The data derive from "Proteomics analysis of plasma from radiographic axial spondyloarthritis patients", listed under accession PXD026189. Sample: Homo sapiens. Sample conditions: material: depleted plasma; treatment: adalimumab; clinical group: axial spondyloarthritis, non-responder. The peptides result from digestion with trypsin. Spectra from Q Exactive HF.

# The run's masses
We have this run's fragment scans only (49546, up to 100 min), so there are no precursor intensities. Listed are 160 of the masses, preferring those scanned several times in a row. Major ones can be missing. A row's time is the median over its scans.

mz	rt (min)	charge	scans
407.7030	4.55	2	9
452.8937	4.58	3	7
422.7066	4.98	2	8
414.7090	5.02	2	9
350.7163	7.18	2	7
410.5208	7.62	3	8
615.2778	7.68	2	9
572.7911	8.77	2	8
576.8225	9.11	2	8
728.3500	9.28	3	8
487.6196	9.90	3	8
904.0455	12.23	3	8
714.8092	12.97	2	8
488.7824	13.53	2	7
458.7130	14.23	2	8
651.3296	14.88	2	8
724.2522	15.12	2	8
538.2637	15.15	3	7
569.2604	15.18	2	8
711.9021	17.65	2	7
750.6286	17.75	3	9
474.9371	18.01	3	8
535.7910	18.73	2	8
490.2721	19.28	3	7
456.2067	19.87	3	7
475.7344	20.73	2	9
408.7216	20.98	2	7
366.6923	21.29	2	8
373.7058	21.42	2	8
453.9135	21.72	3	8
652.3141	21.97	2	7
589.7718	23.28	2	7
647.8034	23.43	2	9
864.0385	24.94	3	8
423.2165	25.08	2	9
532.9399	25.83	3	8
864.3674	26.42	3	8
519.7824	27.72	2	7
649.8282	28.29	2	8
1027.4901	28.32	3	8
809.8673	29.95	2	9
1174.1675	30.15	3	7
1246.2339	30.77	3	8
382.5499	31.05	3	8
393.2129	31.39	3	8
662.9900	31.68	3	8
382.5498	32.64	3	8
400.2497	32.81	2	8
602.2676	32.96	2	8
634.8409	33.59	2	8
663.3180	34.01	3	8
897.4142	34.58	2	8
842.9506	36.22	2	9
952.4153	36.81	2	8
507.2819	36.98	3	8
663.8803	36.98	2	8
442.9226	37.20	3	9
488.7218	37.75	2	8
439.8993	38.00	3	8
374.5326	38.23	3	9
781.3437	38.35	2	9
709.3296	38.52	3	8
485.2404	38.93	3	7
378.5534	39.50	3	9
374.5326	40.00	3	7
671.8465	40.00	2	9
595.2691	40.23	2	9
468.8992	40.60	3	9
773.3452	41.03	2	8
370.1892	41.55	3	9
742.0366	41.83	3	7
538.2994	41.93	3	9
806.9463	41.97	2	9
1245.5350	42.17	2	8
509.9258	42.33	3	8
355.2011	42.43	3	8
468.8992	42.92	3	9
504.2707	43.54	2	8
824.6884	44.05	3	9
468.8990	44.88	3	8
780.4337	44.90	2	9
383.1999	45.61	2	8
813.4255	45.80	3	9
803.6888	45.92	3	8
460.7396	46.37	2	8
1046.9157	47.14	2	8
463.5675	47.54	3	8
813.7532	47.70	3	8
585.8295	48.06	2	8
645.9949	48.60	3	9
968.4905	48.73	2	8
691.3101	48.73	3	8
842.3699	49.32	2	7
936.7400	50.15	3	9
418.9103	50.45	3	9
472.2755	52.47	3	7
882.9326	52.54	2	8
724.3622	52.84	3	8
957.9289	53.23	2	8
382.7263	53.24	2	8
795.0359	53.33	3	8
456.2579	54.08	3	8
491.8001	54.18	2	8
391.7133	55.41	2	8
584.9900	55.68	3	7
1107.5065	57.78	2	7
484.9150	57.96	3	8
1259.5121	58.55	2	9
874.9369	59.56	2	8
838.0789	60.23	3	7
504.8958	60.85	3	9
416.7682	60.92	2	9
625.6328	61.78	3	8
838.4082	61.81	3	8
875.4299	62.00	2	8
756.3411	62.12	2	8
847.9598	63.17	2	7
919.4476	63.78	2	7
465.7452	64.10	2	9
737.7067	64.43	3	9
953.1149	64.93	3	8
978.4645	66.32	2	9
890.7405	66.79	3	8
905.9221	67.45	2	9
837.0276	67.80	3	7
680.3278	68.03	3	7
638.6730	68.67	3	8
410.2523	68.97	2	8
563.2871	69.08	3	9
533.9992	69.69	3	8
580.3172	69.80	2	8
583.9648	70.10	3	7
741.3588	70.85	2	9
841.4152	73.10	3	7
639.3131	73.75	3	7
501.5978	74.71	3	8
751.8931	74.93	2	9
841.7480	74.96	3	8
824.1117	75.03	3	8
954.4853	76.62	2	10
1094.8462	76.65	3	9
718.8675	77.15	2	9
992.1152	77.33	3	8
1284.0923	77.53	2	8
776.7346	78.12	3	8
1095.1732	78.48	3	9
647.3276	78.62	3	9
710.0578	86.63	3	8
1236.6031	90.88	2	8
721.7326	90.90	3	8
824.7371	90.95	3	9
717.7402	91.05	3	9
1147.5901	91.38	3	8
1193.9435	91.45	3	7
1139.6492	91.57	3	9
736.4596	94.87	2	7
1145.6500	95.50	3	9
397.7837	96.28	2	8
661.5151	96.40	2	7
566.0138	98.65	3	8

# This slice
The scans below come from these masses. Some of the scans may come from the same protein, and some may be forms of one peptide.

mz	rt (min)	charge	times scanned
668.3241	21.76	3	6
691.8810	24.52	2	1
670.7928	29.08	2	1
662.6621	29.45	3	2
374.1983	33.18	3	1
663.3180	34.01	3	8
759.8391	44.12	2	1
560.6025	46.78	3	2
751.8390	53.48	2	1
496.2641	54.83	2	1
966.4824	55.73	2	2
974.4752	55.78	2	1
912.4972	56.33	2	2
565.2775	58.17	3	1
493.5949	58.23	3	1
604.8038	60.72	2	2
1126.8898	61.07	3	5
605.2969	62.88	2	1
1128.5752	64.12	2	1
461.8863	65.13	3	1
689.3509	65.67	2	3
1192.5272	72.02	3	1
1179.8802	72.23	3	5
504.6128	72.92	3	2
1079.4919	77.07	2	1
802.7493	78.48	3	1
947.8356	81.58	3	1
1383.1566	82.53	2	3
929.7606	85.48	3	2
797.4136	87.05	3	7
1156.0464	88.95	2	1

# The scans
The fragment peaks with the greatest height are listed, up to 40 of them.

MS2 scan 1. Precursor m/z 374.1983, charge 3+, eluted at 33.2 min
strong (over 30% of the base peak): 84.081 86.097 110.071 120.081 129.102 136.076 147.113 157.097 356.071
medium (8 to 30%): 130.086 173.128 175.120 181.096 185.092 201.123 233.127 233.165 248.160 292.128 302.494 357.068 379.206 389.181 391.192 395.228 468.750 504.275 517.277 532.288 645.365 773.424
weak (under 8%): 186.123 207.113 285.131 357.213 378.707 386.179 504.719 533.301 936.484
Ions assigned:
y1	147.113
y2	248.160
y3	395.228
y4	532.288
y5	645.365
y6	773.424
y7	936.484
y7²⁺	468.750
y8²⁺	517.277
b2	185.092
y1-H2O	129.102
y1-NH3	130.086
y6-NH3²⁺	378.707
a2	157.097
int. HF	285.131
int. YQ	292.128
int. QIH	379.206
int. HFT	386.179
int. PYQ	389.181
imm K-NH3	84.081
imm L/I	86.097
imm H	110.071
imm F	120.081
imm Y	136.076
Likeliest peptide: SPYQIHFTK
Probability correct: 0.99
Lower-ranked matches: none in contention
Source protein: Complement C3 (C3, P01024)

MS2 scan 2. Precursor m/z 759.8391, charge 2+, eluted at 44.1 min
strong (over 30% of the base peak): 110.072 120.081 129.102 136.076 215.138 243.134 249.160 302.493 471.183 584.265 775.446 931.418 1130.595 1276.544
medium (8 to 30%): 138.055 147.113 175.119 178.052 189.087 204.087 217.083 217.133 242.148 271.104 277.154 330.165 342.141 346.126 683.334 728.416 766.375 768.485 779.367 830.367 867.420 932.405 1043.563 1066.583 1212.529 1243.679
Ions assigned:
y2	271.104
y3	342.141
y4	471.183
y5	584.265
y6	683.334
y7	830.367
y8	931.418
y11	1276.544
b2	243.134
b3	330.165
y7-CH4SO	766.375
y8-CH4SO	867.420
y11-CH4SO	1212.529
a2	215.138
int. ES-CO	189.087
int. ES	217.083
int. ESE	346.126
imm H	110.072
Likeliest peptide: LESEETM[+15.9949]VLEAHD
Probability correct: 0.99
Lower-ranked matches: none in contention
Source protein: Complement C3 (C3, P01024)

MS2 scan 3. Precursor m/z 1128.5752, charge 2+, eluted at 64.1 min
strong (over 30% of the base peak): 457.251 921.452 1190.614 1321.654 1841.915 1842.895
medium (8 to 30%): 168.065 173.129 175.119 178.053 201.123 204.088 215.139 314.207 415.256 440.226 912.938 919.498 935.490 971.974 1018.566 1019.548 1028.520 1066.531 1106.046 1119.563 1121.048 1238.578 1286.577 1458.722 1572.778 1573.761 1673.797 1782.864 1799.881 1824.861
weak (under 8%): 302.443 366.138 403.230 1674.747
Ions assigned:
y1	175.119
y4	457.251
y8	919.498
y9	1018.566
y11	1190.614
y12	1321.654
y13	1458.722
y15	1673.797
y17	1841.915
y17²⁺	921.452
y18²⁺	971.974
y19²⁺	1028.520
b2	201.123
b3	314.207
b4	415.256
b9	935.490
b10	1066.531
b12	1238.578
b17	1799.881
y4-NH3	440.226
y17-NH3	1824.861
y17-NH3²⁺	912.938
b17-NH3	1782.864
a2	173.129
parent-H2O²⁺	1119.563
int. LT	215.139
Likeliest peptide: TVLTPATNHMGN[+0.9840]VTFTIPANR
Probability correct: 0.98
Lower-ranked matches: none in contention
Source protein: Complement C3 (C3, P01024)

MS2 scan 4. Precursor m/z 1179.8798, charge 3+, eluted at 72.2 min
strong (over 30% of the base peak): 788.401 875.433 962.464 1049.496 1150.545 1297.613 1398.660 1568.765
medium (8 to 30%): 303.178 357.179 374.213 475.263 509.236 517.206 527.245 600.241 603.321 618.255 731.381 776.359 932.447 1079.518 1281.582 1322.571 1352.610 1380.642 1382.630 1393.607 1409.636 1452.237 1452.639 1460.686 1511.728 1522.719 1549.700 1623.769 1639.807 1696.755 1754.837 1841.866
Ions assigned:
y2	303.178
y3	374.213
y4	475.263
y5	603.321
y6	731.381
y7	788.401
y8	875.433
y9	962.464
y10	1049.496
y11	1150.545
y12	1297.613
y13	1398.660
y15	1568.765
y16	1639.807
y17	1754.837
y18	1841.866
y29²⁺	1460.686
b4	357.179
b5	517.206
b6	618.255
b13	1322.571
b14	1393.607
b16	1549.700
b17	1696.755
y13-H2O	1380.642
b6-H2O	600.241
Likeliest peptide: ADIGC[+57.0215]TPGSGKDYAGVFSDAGLTFTSSSGQQTAQR
Probability correct: 0.99
Lower-ranked matches: none in contention
Source protein: Complement C3 (C3, P01024)

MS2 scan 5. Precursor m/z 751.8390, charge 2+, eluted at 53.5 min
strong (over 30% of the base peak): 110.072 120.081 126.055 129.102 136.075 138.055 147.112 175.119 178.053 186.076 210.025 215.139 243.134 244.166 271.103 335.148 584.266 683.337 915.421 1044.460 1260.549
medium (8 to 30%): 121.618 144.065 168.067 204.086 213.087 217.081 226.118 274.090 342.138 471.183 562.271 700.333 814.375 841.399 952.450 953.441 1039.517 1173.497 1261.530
Relative to scan 2, the neutral mass is about 16.00 Da lighter. Shared peaks include that scan's b2, y2, y3, y4, y5 and y6. Moved by the same mass: scan 2's y7 to 814.375, y8 to 915.421, y11 to 1260.549.
Ions assigned:
y2	271.103
y3	342.138
y4	471.183
y5	584.266
y6	683.337
y7	814.375
y8	915.421
y9	1044.460
y10	1173.497
y11	1260.549
b2	243.134
a2	215.139
int. ES	217.081
imm H	110.072
Likeliest peptide: LESEETMVLEAHD
Probability correct: 0.99
Lower-ranked matches: none in contention
Source protein: Complement C3 (C3, P01024)

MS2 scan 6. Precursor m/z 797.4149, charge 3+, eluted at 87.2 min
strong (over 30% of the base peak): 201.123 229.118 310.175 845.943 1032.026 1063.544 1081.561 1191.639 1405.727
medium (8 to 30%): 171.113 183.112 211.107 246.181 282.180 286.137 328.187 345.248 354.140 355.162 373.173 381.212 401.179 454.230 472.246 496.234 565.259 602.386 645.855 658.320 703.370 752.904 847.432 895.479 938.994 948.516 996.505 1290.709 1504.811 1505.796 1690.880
Ions assigned:
y2	246.181
y3	345.248
y6	602.386
y9	948.516
y10	1063.544
y11	1191.639
y12	1290.709
y12²⁺	645.855
y13	1405.727
y13²⁺	703.370
y14	1504.811
y14²⁺	752.904
y15	1690.880
y15²⁺	845.943
y16²⁺	895.479
y17²⁺	938.994
y18²⁺	996.505
y19²⁺	1032.026
y20²⁺	1081.561
b2	229.118
b3	328.187
b2-H2O	211.107
b3-H2O	310.175
b4-H2O	381.212
b5-H2O	496.234
a2	201.123
int. VA	171.113
int. VAD	286.137
int. VADS	373.173
int. WVD	401.179
Likeliest peptide: EVVADSVWVDVKDSC[+57.0215]VGSLVVK
Probability correct: 0.99
Lower-ranked matches: none in contention
Source protein: Complement C3 (C3, P01024)

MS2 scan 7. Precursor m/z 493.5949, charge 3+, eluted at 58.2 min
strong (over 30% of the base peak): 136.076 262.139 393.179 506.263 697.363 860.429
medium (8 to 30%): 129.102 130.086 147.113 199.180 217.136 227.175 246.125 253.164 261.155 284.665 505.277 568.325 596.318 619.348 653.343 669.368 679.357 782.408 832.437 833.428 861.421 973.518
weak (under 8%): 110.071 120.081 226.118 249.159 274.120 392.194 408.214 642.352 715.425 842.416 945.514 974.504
Ions assigned:
y1	147.113
y2	262.139
y3	393.179
y4	506.263
y5	619.348
y6	782.408
b4	596.318
b5	697.363
b6	860.429
b7	973.518
y1-H2O	129.102
y1-NH3	130.086
b2-NH3	253.164
b5-H2O	679.357
b6-H2O	842.416
a4	568.325
a5	669.368
a6	832.437
a7	945.514
int. LI-CO	199.180
int. LI	227.175
imm Y	136.076
Likeliest peptide: IRYYTYLIMN[+0.9840]K
Probability correct: 0.98
Lower-ranked matches: none in contention
Source protein: Complement C3 (C3, P01024)

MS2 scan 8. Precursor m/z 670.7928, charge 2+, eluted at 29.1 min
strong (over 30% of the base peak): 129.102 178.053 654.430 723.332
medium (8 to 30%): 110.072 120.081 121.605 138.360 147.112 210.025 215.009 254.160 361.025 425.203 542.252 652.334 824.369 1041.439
Ions assigned:
y3	425.203
y7	723.332
y8	824.369
y10	1041.439
Likeliest peptide: ADIGC[+57.0215]TPGSGKDY
Probability correct: 0.90
Lower-ranked matches: none in contention
Source protein: Complement C3 (C3, P01024)

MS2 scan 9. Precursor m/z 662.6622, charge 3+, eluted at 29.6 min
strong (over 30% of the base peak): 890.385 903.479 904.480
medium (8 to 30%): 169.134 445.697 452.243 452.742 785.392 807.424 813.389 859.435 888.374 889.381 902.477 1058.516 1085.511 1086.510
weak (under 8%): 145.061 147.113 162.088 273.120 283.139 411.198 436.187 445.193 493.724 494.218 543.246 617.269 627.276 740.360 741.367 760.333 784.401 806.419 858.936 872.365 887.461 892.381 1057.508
Ions assigned:
y1	147.113
y8	902.477
b2	145.061
b3	273.120
b8	888.374
Likeliest peptide: SGQSEDRQPVPGQQMTLK
Probability correct: 0.90
Lower-ranked matches: none in contention
Source protein: Complement C3 (C3, P01024)

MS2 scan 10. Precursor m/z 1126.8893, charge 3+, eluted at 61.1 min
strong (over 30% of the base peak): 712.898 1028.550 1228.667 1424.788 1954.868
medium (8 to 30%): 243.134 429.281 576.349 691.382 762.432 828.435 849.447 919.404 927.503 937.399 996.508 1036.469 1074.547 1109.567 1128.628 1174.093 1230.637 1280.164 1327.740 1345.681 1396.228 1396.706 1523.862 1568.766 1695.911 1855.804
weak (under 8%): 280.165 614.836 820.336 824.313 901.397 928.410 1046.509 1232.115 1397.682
Ions assigned:
y4	429.281
y5	576.349
y6	691.382
y7	828.435
y8	927.503
y9	1028.550
y11	1228.667
y11²⁺	614.836
y12	1327.740
y13	1424.788
y13²⁺	712.898
y14	1523.862
y14²⁺	762.432
y16	1695.911
y21²⁺	1109.567
y22²⁺	1174.093
y23²⁺	1230.637
y24²⁺	1280.164
y25²⁺	1345.681
y29²⁺	1568.766
b2	243.134
b7	820.336
b8	919.404
b17	1855.804
b17²⁺	928.410
b18	1954.868
y5-NH3²⁺	280.165
y19-H2O²⁺	996.508
b8-H2O	901.397
Likeliest peptide: LESEETMVLEAHDAQGDVPVTVTVHDFPGKK
Probability correct: 0.99
Lower-ranked matches: none in contention
Source protein: Complement C3 (C3, P01024)

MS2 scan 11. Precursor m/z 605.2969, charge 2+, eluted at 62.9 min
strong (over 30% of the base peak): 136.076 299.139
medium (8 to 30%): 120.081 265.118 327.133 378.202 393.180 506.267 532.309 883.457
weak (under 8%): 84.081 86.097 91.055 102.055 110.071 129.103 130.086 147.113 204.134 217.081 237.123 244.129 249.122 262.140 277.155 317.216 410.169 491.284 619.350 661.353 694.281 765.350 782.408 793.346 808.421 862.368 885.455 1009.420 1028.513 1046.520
Relative to scan 7, the neutral mass is about 269.18 Da lighter. Recurring here: that scan's y1, y2, y3, y4, y5 and y6. Shifted by that mass: that scan's b4 to 327.133 (b2 here).
Ions assigned:
y1	147.113
y2	262.140
y3	393.180
y4	506.267
y5	619.350
y6	782.408
y7	883.457
y8	1046.520
b2	327.133
y1-H2O	129.103
y1-NH3	130.086
y2-H2O	244.129
y8-H2O	1028.513
b3-H2O	410.169
a2	299.139
int. YT-CO	237.123
int. YT	265.118
int. YL	277.155
int. TYL	378.202
int. TYLI	491.284
imm K-NH3	84.081
imm L/I	86.097
imm Y	136.076
Likeliest peptide: YYTYLIMN[+0.9840]K
Probability correct: 0.99
Lower-ranked matches: none in contention
Source protein: Complement C3 (C3, P01024)

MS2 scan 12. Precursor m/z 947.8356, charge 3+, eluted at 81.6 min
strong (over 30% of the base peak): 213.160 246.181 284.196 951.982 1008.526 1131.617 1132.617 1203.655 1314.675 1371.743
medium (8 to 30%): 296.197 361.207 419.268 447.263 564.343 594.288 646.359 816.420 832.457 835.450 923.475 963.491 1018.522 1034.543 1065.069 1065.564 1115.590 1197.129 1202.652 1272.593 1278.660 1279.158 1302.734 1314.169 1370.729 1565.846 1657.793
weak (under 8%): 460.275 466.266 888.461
Ions assigned:
y2	246.181
y3	361.207
y4	460.275
y5	646.359
y7	832.457
y9	1018.522
y17²⁺	923.475
y18²⁺	951.982
y19²⁺	1008.526
y20²⁺	1065.069
y21²⁺	1115.590
y22²⁺	1197.129
y23²⁺	1278.660
y24²⁺	1314.169
b2	213.160
b3	284.196
b4	447.263
a4	419.268
y20²⁺ 13C	1065.564
y23²⁺ 13C	1279.158
y24²⁺ 13C	1314.675
Likeliest peptide: LVAYYTLIGASGQ[+0.9840]REVVADSVWVDVK isolated at M+2
Probability correct: 0.90
Lower-ranked matches: none in contention
Source protein: Complement C3 (C3, P01024)

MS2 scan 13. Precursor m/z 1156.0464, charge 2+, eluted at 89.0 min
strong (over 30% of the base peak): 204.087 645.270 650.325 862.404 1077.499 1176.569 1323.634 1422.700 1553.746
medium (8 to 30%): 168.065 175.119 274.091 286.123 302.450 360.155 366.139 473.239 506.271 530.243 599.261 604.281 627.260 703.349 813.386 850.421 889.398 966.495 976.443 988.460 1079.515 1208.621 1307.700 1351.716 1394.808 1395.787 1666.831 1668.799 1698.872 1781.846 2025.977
Ions assigned:
y1	175.119
y4	506.271
y6	650.325
y8	862.404
y9	976.443
y10	1077.499
y11	1176.569
y12	1323.634
y13	1422.700
y14	1553.746
y15	1666.831
y16	1781.846
y18	2025.977
b3	286.123
b5	530.243
b6	645.270
b8	889.398
b9	988.460
y13-NH3²⁺	703.349
b6-H2O	627.260
int. PFD	360.155
int. PFDL	473.239
int. PFDLM	604.281
Likeliest peptide: PGMPFDLMVFVTNPDGSPAYR
Probability correct: 0.99
Lower-ranked matches: none in contention
Source protein: Complement C3 (C3, P01024)

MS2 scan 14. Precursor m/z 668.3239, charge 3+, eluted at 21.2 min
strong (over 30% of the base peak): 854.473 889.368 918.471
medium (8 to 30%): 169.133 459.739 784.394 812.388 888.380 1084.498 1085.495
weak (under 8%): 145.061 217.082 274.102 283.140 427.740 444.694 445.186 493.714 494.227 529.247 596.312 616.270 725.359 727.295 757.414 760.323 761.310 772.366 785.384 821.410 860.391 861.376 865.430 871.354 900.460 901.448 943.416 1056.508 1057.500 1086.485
Ions assigned:
y7	821.410
y8	918.471
y8²⁺	459.739
y15²⁺	865.430
b2	145.061
b3	274.102
b7	761.310
b8	889.368
b8²⁺	445.186
b9²⁺	493.714
b10	1085.495
y7-CH4SO	757.414
y8-CH4SO	854.473
y8-H2O	900.460
y8-NH3	901.448
y8-CH4SO²⁺	427.740
b8-H2O	871.354
int. Q[+0.9840]S	217.082
int. PGQ	283.140
Likeliest peptide: SGQ[+0.9840]SEDRQPVPGQQM[+15.9949]TLK
Probability correct: 0.80
Lower-ranked matches: SGQSEDRQPVPGQQM[+15.9949]TLK isolated at M+1 (prob. 0.05)
A deamidated peptide is hard to tell from a heavier isotope of the unmodified one.
Source protein: Complement C3 (C3, P01024)

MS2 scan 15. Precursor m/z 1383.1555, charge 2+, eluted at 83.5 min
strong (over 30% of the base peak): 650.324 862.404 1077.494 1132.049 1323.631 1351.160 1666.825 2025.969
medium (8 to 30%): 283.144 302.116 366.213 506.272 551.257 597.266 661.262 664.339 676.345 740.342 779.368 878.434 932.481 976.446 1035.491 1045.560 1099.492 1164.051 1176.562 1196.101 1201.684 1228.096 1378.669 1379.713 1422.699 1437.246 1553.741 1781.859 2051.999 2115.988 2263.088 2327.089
Compared with scan 13, the neutral mass is about 454.22 Da heavier. Recurring here: that scan's y10, y11, y12, y13, y14, y15, y16 and y18. Shifted by that mass: scan 13's b3 to 740.342 (b6 here), b6 to 1099.492 (b9 here).
Ions assigned:
y4	506.272
y6	650.324
y8	862.404
y9	976.446
y10	1077.494
y11	1176.562
y12	1323.631
y13	1422.699
y14	1553.741
y15	1666.825
y16	1781.859
y18	2025.969
y21	2327.089
y21²⁺	1164.051
y22²⁺	1228.096
b6	740.342
b9	1099.492
b18	2115.988
y21-CH4SO	2263.088
y21-CH4SO²⁺	1132.049
b6-CH4SO	676.345
b9-CH4SO	1035.491
b18-CH4SO	2051.999
a2	283.144
parent-CH4SO²⁺	1351.160
int. PGM[+15.9949]	302.116
int. PGM[+15.9949]PFD	661.262
Likeliest peptide: YFKPGM[+15.9949]PFDLMVFVTNPDGSPAYR
Probability correct: 0.98
Lower-ranked matches: none in contention
Source protein: Complement C3 (C3, P01024)

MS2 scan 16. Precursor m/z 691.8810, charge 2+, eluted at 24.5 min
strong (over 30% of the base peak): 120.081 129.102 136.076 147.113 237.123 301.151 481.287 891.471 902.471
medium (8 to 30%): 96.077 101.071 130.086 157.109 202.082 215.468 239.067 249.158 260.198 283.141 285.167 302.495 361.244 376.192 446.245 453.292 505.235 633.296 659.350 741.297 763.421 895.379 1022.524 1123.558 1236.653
Ions assigned:
y1	147.113
y2	260.198
y3	361.244
y8	902.471
b2	285.167
b4	481.287
b7	763.421
b8	891.471
b8²⁺	446.245
b9	1022.524
b10	1123.558
b11	1236.653
y1-H2O	129.102
y1-NH3	130.086
a4	453.292
int. PGQ	283.141
imm Q	101.071
Likeliest peptide: RQPVPGQQMTLK
Probability correct: 0.99
Lower-ranked matches: none in contention
Source protein: Complement C3 (C3, P01024)

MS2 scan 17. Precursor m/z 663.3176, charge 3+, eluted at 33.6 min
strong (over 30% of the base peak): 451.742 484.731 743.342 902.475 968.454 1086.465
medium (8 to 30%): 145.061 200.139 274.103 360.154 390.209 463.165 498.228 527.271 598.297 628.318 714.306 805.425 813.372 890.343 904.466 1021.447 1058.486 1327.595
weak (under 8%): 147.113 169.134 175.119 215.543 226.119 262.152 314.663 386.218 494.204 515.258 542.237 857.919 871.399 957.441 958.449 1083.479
Relative to scan 9, the neutral mass is about 1.97 Da heavier. Shared peaks include that scan's b2, y1 and y8. Moved by the same mass: scan 9's b8 to 890.343.
Ions assigned:
y1	147.113
y7	805.425
y8	902.475
y8²⁺	451.742
y15²⁺	857.919
b2	145.061
b3	274.103
b8	890.343
b9²⁺	494.204
b10	1086.465
int. DRQ[+0.9840]P	498.228
int. PGQQM	542.237
Likeliest peptide: SGQ[+0.9840]SEDRQ[+0.9840]PVPGQQMTLK
Probability correct: 0.90
Lower-ranked matches: none in contention
Source protein: Complement C3 (C3, P01024)

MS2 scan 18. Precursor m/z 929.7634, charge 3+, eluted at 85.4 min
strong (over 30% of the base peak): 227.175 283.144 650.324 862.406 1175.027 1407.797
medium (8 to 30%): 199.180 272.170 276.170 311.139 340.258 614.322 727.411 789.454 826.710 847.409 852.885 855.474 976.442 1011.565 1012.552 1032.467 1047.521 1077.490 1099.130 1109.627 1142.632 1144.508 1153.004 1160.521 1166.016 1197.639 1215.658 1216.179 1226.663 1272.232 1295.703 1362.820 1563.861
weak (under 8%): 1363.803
Ions assigned:
y6	650.324
y8	862.406
y9	976.442
y10	1077.490
y18²⁺	1032.467
y21²⁺	1175.027
b2	311.139
y21-H2O²⁺	1166.016
a2	283.144
Likeliest peptide: YFKPGMPFDLMVFVTNPDGSPAYR and a potassium ion in place of a proton (+37.956 Da), position not fixed by the fragments
Probability correct: 0.40
Lower-ranked matches: none in contention
Source protein: Complement C3 (C3, P01024), if the peptide is right

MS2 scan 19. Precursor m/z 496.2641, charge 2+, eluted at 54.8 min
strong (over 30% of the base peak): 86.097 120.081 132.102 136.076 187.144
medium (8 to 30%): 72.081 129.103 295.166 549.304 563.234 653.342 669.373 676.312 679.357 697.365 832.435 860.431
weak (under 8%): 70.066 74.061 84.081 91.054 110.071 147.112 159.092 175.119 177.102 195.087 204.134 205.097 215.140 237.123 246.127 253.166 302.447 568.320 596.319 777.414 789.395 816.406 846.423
Relative to scan 7, the neutral mass is about 487.25 Da lighter. Recurring here: that scan's b4, b5 and b6. Shifted by that mass: scan 7's y5 to 132.102 (y1 here), y6 to 295.166 (y2 here).
Ions assigned:
y1	132.102
y2	295.166
b4	596.319
b5	697.365
b6	860.431
b2-NH3	253.166
b5-H2O	679.357
a5	669.373
a6	832.435
imm T	74.061
imm L/I	86.097
imm Y	136.076
Likeliest peptide: IRYYTYL
Probability correct: 0.90
Lower-ranked matches: none in contention
Source protein: Complement C3 (C3, P01024)

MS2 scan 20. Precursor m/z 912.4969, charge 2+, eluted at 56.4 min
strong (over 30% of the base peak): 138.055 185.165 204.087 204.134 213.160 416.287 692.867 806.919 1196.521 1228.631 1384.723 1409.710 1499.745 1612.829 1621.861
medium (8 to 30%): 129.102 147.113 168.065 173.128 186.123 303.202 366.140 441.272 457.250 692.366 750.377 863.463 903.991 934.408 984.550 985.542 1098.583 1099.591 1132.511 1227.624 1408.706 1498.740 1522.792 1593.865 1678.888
Ions assigned:
y1	147.113
y2	204.134
y3	303.202
y4	416.287
y9	984.550
y10	1098.583
y11	1227.624
y13²⁺	692.366
y14	1498.740
b2	213.160
b4	441.272
b13	1408.706
y1-H2O	129.102
y2-H2O	186.123
a2	185.165
parent-NH3²⁺	903.991
Likeliest peptide: VLLDGVQ[+0.9840]NPRAEDLVGK
Probability correct: 0.90
Lower-ranked matches: VLLDGVQN[+0.9840]PRAEDLVGK (prob. 0.05)
Positional isomers that this scan does not fully resolve.
Source protein: Complement C3 (C3, P01024)

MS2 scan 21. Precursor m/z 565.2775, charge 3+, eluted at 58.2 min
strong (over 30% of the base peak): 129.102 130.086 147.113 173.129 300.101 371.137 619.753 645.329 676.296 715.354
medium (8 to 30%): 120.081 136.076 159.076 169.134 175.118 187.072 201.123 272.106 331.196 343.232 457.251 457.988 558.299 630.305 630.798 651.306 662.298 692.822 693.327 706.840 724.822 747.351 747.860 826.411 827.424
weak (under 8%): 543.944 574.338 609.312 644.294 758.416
Ions assigned: nothing assigned
Likeliest peptide: not identified

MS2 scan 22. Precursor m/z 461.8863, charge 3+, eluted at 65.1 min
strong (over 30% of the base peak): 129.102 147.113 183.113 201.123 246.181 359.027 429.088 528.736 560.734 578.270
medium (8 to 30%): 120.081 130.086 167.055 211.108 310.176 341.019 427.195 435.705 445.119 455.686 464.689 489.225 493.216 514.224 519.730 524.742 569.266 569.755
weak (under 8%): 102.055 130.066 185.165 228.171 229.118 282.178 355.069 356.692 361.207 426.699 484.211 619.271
Against scan 6, this peptide measures about 1006.59 Da lighter. Recurring here: that scan's b2 and y2. Moved by the same mass, divided by the ion's charge: that scan's y18²⁺ to 493.216 (y8²⁺ here), y19²⁺ to 528.736 (y9²⁺ here), y20²⁺ to 578.270 (y10²⁺ here).
Ions assigned:
y1	147.113
y2	246.181
y3	361.207
y8²⁺	493.216
y9²⁺	528.736
y10²⁺	578.270
b2	229.118
y1-H2O	129.102
y1-NH3	130.086
y2-H2O	228.171
y8-H2O²⁺	484.211
y9-H2O²⁺	519.730
y10-H2O²⁺	569.266
y10-NH3²⁺	569.755
b2-H2O	211.108
b3-H2O	310.176
a1	102.055
a2	201.123
Likeliest peptide: EVVADSVWVDVK, carrying a calcium ion in place of two protons (+37.947 Da) at an undetermined site
Probability correct: 0.90
Lower-ranked matches: none in contention
Source protein: Complement C3 (C3, P01024)

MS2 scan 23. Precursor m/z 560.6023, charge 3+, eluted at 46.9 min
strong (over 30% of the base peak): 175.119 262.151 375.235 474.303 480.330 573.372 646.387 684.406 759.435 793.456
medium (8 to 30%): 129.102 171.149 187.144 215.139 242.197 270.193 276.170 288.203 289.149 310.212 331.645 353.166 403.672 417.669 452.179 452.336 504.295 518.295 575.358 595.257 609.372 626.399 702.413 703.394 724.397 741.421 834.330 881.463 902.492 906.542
Ions assigned:
y1	175.119
y2	262.151
y3	375.235
y4	474.303
y5	573.372
y6	702.413
y7	759.435
b2	270.193
b4	480.330
b5	609.372
b7	834.330
b7²⁺	417.669
y6-H2O	684.406
y7-H2O	741.421
b8-H2O²⁺	452.179
a2	242.197
a4	452.336
Likeliest peptide: RIPIEDGSGEVVLSR plus an iron(III) ion in place of three protons (+52.911 Da), site not determined
Probability correct: 0.90
Lower-ranked matches: none in contention
Source protein: Complement C3 (C3, P01024)

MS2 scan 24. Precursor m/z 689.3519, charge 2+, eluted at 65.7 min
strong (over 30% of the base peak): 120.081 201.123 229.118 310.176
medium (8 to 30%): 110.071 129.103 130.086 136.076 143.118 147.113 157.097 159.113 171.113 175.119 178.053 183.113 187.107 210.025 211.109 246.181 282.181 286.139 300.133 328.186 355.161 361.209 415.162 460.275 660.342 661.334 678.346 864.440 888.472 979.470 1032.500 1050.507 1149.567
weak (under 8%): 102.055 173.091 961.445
Against scan 22, the neutral mass is about 5.95 Da lighter. The peaks in common include scan 22's b2, y1, y2 and y3.
Ions assigned:
y1	147.113
y2	246.181
y3	361.209
y4	460.275
y5	678.346
y7	864.440
y8	979.470
y9	1050.507
y10	1149.567
b2	229.118
b3	328.186
y1-H2O	129.103
y1-NH3	130.086
y9-H2O	1032.500
b2-H2O	211.109
b3-H2O	310.176
a1	102.055
a2	201.123
int. VA-CO	143.118
int. SV-CO	159.113
int. VA	171.113
int. SV	187.107
int. VAD	286.139
Likeliest peptide: EVVADSVW[+31.9898]VDVK
Probability correct: 0.90
Lower-ranked matches: none in contention
Source protein: Complement C3 (C3, P01024)

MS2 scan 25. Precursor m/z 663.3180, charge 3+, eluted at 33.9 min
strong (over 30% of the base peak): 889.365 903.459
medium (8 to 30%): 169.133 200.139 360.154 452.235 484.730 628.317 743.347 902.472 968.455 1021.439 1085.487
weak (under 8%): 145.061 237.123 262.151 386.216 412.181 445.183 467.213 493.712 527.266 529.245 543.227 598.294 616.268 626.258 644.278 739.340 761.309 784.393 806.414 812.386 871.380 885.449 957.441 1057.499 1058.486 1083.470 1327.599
Ions assigned:
y7	806.414
y8	903.459
y8²⁺	452.235
b2	145.061
b7	761.309
b8	889.365
b8²⁺	445.183
b9²⁺	493.712
b10	1085.487
y8-H2O	885.449
int. PGQQ[+0.9840]	412.181
int. PGQQ[+0.9840]M	543.227
Likeliest peptide: SGQ[+0.9840]SEDRQPVPGQQ[+0.9840]MTLK
Probability correct: 0.30
Lower-ranked matches: SGQ[+0.9840]SEDRQPVPGQ[+0.9840]QMTLK (prob. 0.30); SGQSEDRQ[+0.9840]PVPGQQ[+0.9840]MTLK (prob. 0.15); SGQSEDRQ[+0.9840]PVPGQ[+0.9840]QMTLK (prob. 0.10)
Positional isomers that this scan does not fully resolve.
Source protein: Complement C3 (C3, P01024)

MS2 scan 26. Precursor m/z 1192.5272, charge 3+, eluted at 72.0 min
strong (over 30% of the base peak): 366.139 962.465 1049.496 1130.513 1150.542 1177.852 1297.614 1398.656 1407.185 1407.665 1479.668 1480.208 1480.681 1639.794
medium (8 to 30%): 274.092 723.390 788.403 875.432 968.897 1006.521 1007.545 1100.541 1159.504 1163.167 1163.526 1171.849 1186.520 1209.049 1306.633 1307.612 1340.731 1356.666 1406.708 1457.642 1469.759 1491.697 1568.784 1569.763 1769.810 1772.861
Ions assigned: nothing assigned
Likeliest peptide: not identified

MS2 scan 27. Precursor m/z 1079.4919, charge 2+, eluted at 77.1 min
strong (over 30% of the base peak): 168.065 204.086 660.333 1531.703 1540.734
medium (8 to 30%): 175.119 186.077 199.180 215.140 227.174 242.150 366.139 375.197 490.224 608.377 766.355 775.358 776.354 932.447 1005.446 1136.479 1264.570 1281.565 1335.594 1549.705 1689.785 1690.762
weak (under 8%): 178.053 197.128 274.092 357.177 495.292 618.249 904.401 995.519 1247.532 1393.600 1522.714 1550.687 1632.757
Relative to scan 4, the neutral mass is about 1379.65 Da lighter. Recurring here: that scan's b4, b6, b14 and b16.
Ions assigned:
y16	1540.734
b4	357.177
b6	618.249
b14	1393.600
b16	1549.705
b16²⁺	775.358
y3-H2O	242.150
y16-H2O	1522.714
b16-H2O	1531.703
b16-H2O²⁺	766.355
b21-NH3²⁺	1005.446
Likeliest peptide: ADIGC[+57.0215]TPGSGKDYAGVFSDAGL
Probability correct: 0.60
Lower-ranked matches: none in contention
Source protein: Complement C3 (C3, P01024), if the peptide is right

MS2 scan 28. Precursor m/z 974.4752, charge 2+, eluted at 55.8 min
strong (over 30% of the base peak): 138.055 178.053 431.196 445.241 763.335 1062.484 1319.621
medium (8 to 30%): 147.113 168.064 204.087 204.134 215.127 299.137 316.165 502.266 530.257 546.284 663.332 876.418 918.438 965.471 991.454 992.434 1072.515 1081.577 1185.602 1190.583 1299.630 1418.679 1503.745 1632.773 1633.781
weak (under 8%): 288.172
Ions assigned:
y1	147.113
y2	204.134
y5	445.241
y6	546.284
y8	763.335
y9	876.418
y10	991.454
y11	1062.484
y12	1190.583
y13	1319.621
y14	1418.679
y16	1632.773
b2	316.165
b3	431.196
b4	530.257
b9	1072.515
b10	1185.602
b13	1503.745
a2	288.172
a4	502.266
parent-H2O²⁺	965.471
y16 13C	1633.781
Likeliest peptide: IW[+15.9949]DVVEKADIGC[+57.0215]TPGSGK
Probability correct: 0.75
Lower-ranked matches: none in contention
Source protein: Complement C3 (C3, P01024), if the peptide is right

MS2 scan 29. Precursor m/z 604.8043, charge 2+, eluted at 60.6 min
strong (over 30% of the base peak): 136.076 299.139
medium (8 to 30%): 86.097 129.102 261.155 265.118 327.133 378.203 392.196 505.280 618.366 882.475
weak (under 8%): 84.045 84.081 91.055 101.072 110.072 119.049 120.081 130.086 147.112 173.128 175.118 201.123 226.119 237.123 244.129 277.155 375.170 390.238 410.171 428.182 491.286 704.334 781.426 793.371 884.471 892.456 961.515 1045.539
Compared with scan 11, the neutral mass is about 0.99 Da lighter. The peaks in common include that scan's b2 and y1. Moved by the same mass: that scan's y2 to 261.155, y3 to 392.196, y4 to 505.280, y5 to 618.366, y6 to 781.426.
Ions assigned:
y1	147.112
y2	261.155
y3	392.196
y4	505.280
y5	618.366
y6	781.426
y7	882.475
y8	1045.539
b2	327.133
b3	428.182
b5	704.334
y1-H2O	129.102
y1-NH3	130.086
y2-NH3	244.129
y3-NH3	375.170
b3-H2O	410.171
a2	299.139
int. YT-CO	237.123
int. YT	265.118
int. YL	277.155
int. TYL	378.203
int. YLI	390.238
int. TYLI	491.286
imm K-NH3	84.081
imm L/I	86.097
imm Y	136.076
Likeliest peptide: YYTYLIMNK
Probability correct: 0.99
Lower-ranked matches: none in contention
Source protein: Complement C3 (C3, P01024)

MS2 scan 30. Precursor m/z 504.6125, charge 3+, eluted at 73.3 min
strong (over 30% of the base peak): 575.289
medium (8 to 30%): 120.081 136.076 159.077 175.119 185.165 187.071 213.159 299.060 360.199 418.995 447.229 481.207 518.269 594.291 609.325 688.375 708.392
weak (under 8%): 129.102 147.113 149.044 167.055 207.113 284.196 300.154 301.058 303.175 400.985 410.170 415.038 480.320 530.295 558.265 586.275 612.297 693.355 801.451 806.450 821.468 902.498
Ions assigned:
y1	175.119
y2	303.175
y3	360.199
y4	447.229
y5	518.269
y6	575.289
y7	688.375
y8	801.451
y9	902.498
b2	213.159
b3	284.196
y6-NH3	558.265
b6-H2O	693.355
b7-H2O	806.450
a2	185.165
int. AS	159.077
imm Y	136.076
Likeliest peptide: LVAYYTLIGASGQR
Probability correct: 0.99
Lower-ranked matches: none in contention
Source protein: Complement C3 (C3, P01024)

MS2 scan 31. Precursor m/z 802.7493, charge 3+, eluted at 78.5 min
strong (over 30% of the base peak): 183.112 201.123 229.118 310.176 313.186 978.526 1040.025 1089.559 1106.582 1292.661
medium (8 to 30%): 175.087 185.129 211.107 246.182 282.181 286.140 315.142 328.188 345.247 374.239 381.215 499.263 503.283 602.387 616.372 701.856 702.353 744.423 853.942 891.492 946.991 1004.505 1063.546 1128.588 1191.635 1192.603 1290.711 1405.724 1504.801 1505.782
Relative to scan 6, this peptide measures about 16.00 Da heavier. Shared peaks include scan 6's y2, y3, y6, y10, y11, y12, y13 and y14. Moved by the same mass, divided by the ion's charge: that scan's y15²⁺ to 853.942, y17²⁺ to 946.991, y18²⁺ to 1004.505, y19²⁺ to 1040.025, y20²⁺ to 1089.559.
Ions assigned:
y2	246.182
y3	345.247
y6	602.387
y10	1063.546
y11	1191.635
y12	1290.711
y13	1405.724
y14	1504.801
y15²⁺	853.942
y17²⁺	946.991
y18²⁺	1004.505
y19²⁺	1040.025
y20²⁺	1089.559
b2	229.118
b3	328.188
b2-H2O	211.107
b3-H2O	310.176
b4-H2O	381.215
a2	201.123
int. VAD	286.140
Likeliest peptide: EVVADSVW[+15.9949]VDVKDSC[+57.0215]VGSLVVK
Probability correct: 0.90
Lower-ranked matches: none in contention
Source protein: Complement C3 (C3, P01024)

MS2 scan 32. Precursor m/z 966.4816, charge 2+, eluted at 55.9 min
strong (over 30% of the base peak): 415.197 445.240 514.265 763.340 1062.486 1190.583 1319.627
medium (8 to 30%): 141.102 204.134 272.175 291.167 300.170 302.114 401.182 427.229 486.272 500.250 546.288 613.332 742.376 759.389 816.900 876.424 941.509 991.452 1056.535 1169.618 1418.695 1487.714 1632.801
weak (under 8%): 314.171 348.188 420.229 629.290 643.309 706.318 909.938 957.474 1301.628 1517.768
Ions assigned:
y2	204.134
y3	291.167
y4	348.188
y5	445.240
y6	546.288
y7	706.318
y8	763.340
y9	876.424
y10	991.452
y11	1062.486
y12	1190.583
y13	1319.627
y14	1418.695
y15	1517.768
y15²⁺	759.389
y16	1632.801
y16²⁺	816.900
y17²⁺	909.938
b2	300.170
b3	415.197
b4	514.265
b5	613.332
b6	742.376
b8	941.509
b9	1056.535
b10	1169.618
b13	1487.714
y5-H2O	427.229
a2	272.175
a4	486.272
parent-H2O²⁺	957.474
int. WD	302.114
int. DVV	314.171
int. WDV	401.182
int. WDVV	500.250
Likeliest peptide: IWDVVEKADIGC[+57.0215]TPGSGK
Probability correct: 0.99
Lower-ranked matches: none in contention
Source protein: Complement C3 (C3, P01024)

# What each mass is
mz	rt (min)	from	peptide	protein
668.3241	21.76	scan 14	SGQ[+0.9840]SEDRQPVPGQQM[+15.9949]TLK (uncertain)	C3
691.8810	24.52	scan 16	RQPVPGQQMTLK	C3
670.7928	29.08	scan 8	ADIGC[+57.0215]TPGSGKDY	C3
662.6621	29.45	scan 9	SGQSEDRQPVPGQQMTLK	C3
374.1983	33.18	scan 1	SPYQIHFTK	C3
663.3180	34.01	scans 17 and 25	SGQ[+0.9840]SEDRQ[+0.9840]PVPGQQMTLK	C3
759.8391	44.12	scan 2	LESEETM[+15.9949]VLEAHD	C3
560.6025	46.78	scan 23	RIPIEDGSGEVVLSR with an iron(III) ion in place of three protons (+52.911 Da) (unlocalised)	C3
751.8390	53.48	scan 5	LESEETMVLEAHD	C3
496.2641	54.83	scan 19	IRYYTYL	C3
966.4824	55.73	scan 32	IWDVVEKADIGC[+57.0215]TPGSGK	C3
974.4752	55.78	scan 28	IW[+15.9949]DVVEKADIGC[+57.0215]TPGSGK (uncertain)	C3, if the peptide is right
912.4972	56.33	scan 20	VLLDGVQ[+0.9840]NPRAEDLVGK (site uncertain)	C3
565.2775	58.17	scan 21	unlabelled	-
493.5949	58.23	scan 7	IRYYTYLIMN[+0.9840]K	C3
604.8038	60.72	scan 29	YYTYLIMNK	C3
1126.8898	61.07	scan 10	LESEETMVLEAHDAQGDVPVTVTVHDFPGKK	C3
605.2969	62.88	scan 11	YYTYLIMN[+0.9840]K	C3
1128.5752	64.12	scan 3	TVLTPATNHMGN[+0.9840]VTFTIPANR	C3
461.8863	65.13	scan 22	EVVADSVWVDVK and a calcium ion in place of two protons (+37.947 Da), position not fixed by the fragments	C3
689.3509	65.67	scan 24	EVVADSVW[+31.9898]VDVK	C3
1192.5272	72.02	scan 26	unlabelled	-
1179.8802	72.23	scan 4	ADIGC[+57.0215]TPGSGKDYAGVFSDAGLTFTSSSGQQTAQR	C3
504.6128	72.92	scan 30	LVAYYTLIGASGQR	C3
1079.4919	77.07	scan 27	ADIGC[+57.0215]TPGSGKDYAGVFSDAGL (uncertain)	C3, if the peptide is right
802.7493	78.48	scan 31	EVVADSVW[+15.9949]VDVKDSC[+57.0215]VGSLVVK	C3
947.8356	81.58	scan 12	LVAYYTLIGASGQ[+0.9840]REVVADSVWVDVK isolated at M+2	C3
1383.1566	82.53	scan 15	YFKPGM[+15.9949]PFDLMVFVTNPDGSPAYR	C3
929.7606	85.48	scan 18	YFKPGMPFDLMVFVTNPDGSPAYR, carrying a potassium ion in place of a proton (+37.956 Da) at an undetermined site (only a guess)	C3, if the peptide is right
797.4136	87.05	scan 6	EVVADSVWVDVKDSC[+57.0215]VGSLVVK	C3
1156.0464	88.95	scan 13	PGMPFDLMVFVTNPDGSPAYR	C3

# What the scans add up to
- Scans 1, 2, 3, 4, 5, 6, 7, 8, 9, 10, 11, 12, 13, 14, 15, 16, 17, 19, 20, 22, 23, 24, 25, 29, 30, 31 and 32: 20 peptides of Complement C3 (C3, P01024). These scans cover residues 36-66, 74-94, 290-304, 306-322, 351-359, 363-386, 487-497, 531-584 and 616-657 of its 1663 residues. Scans 18, 27 and 28 may belong here too.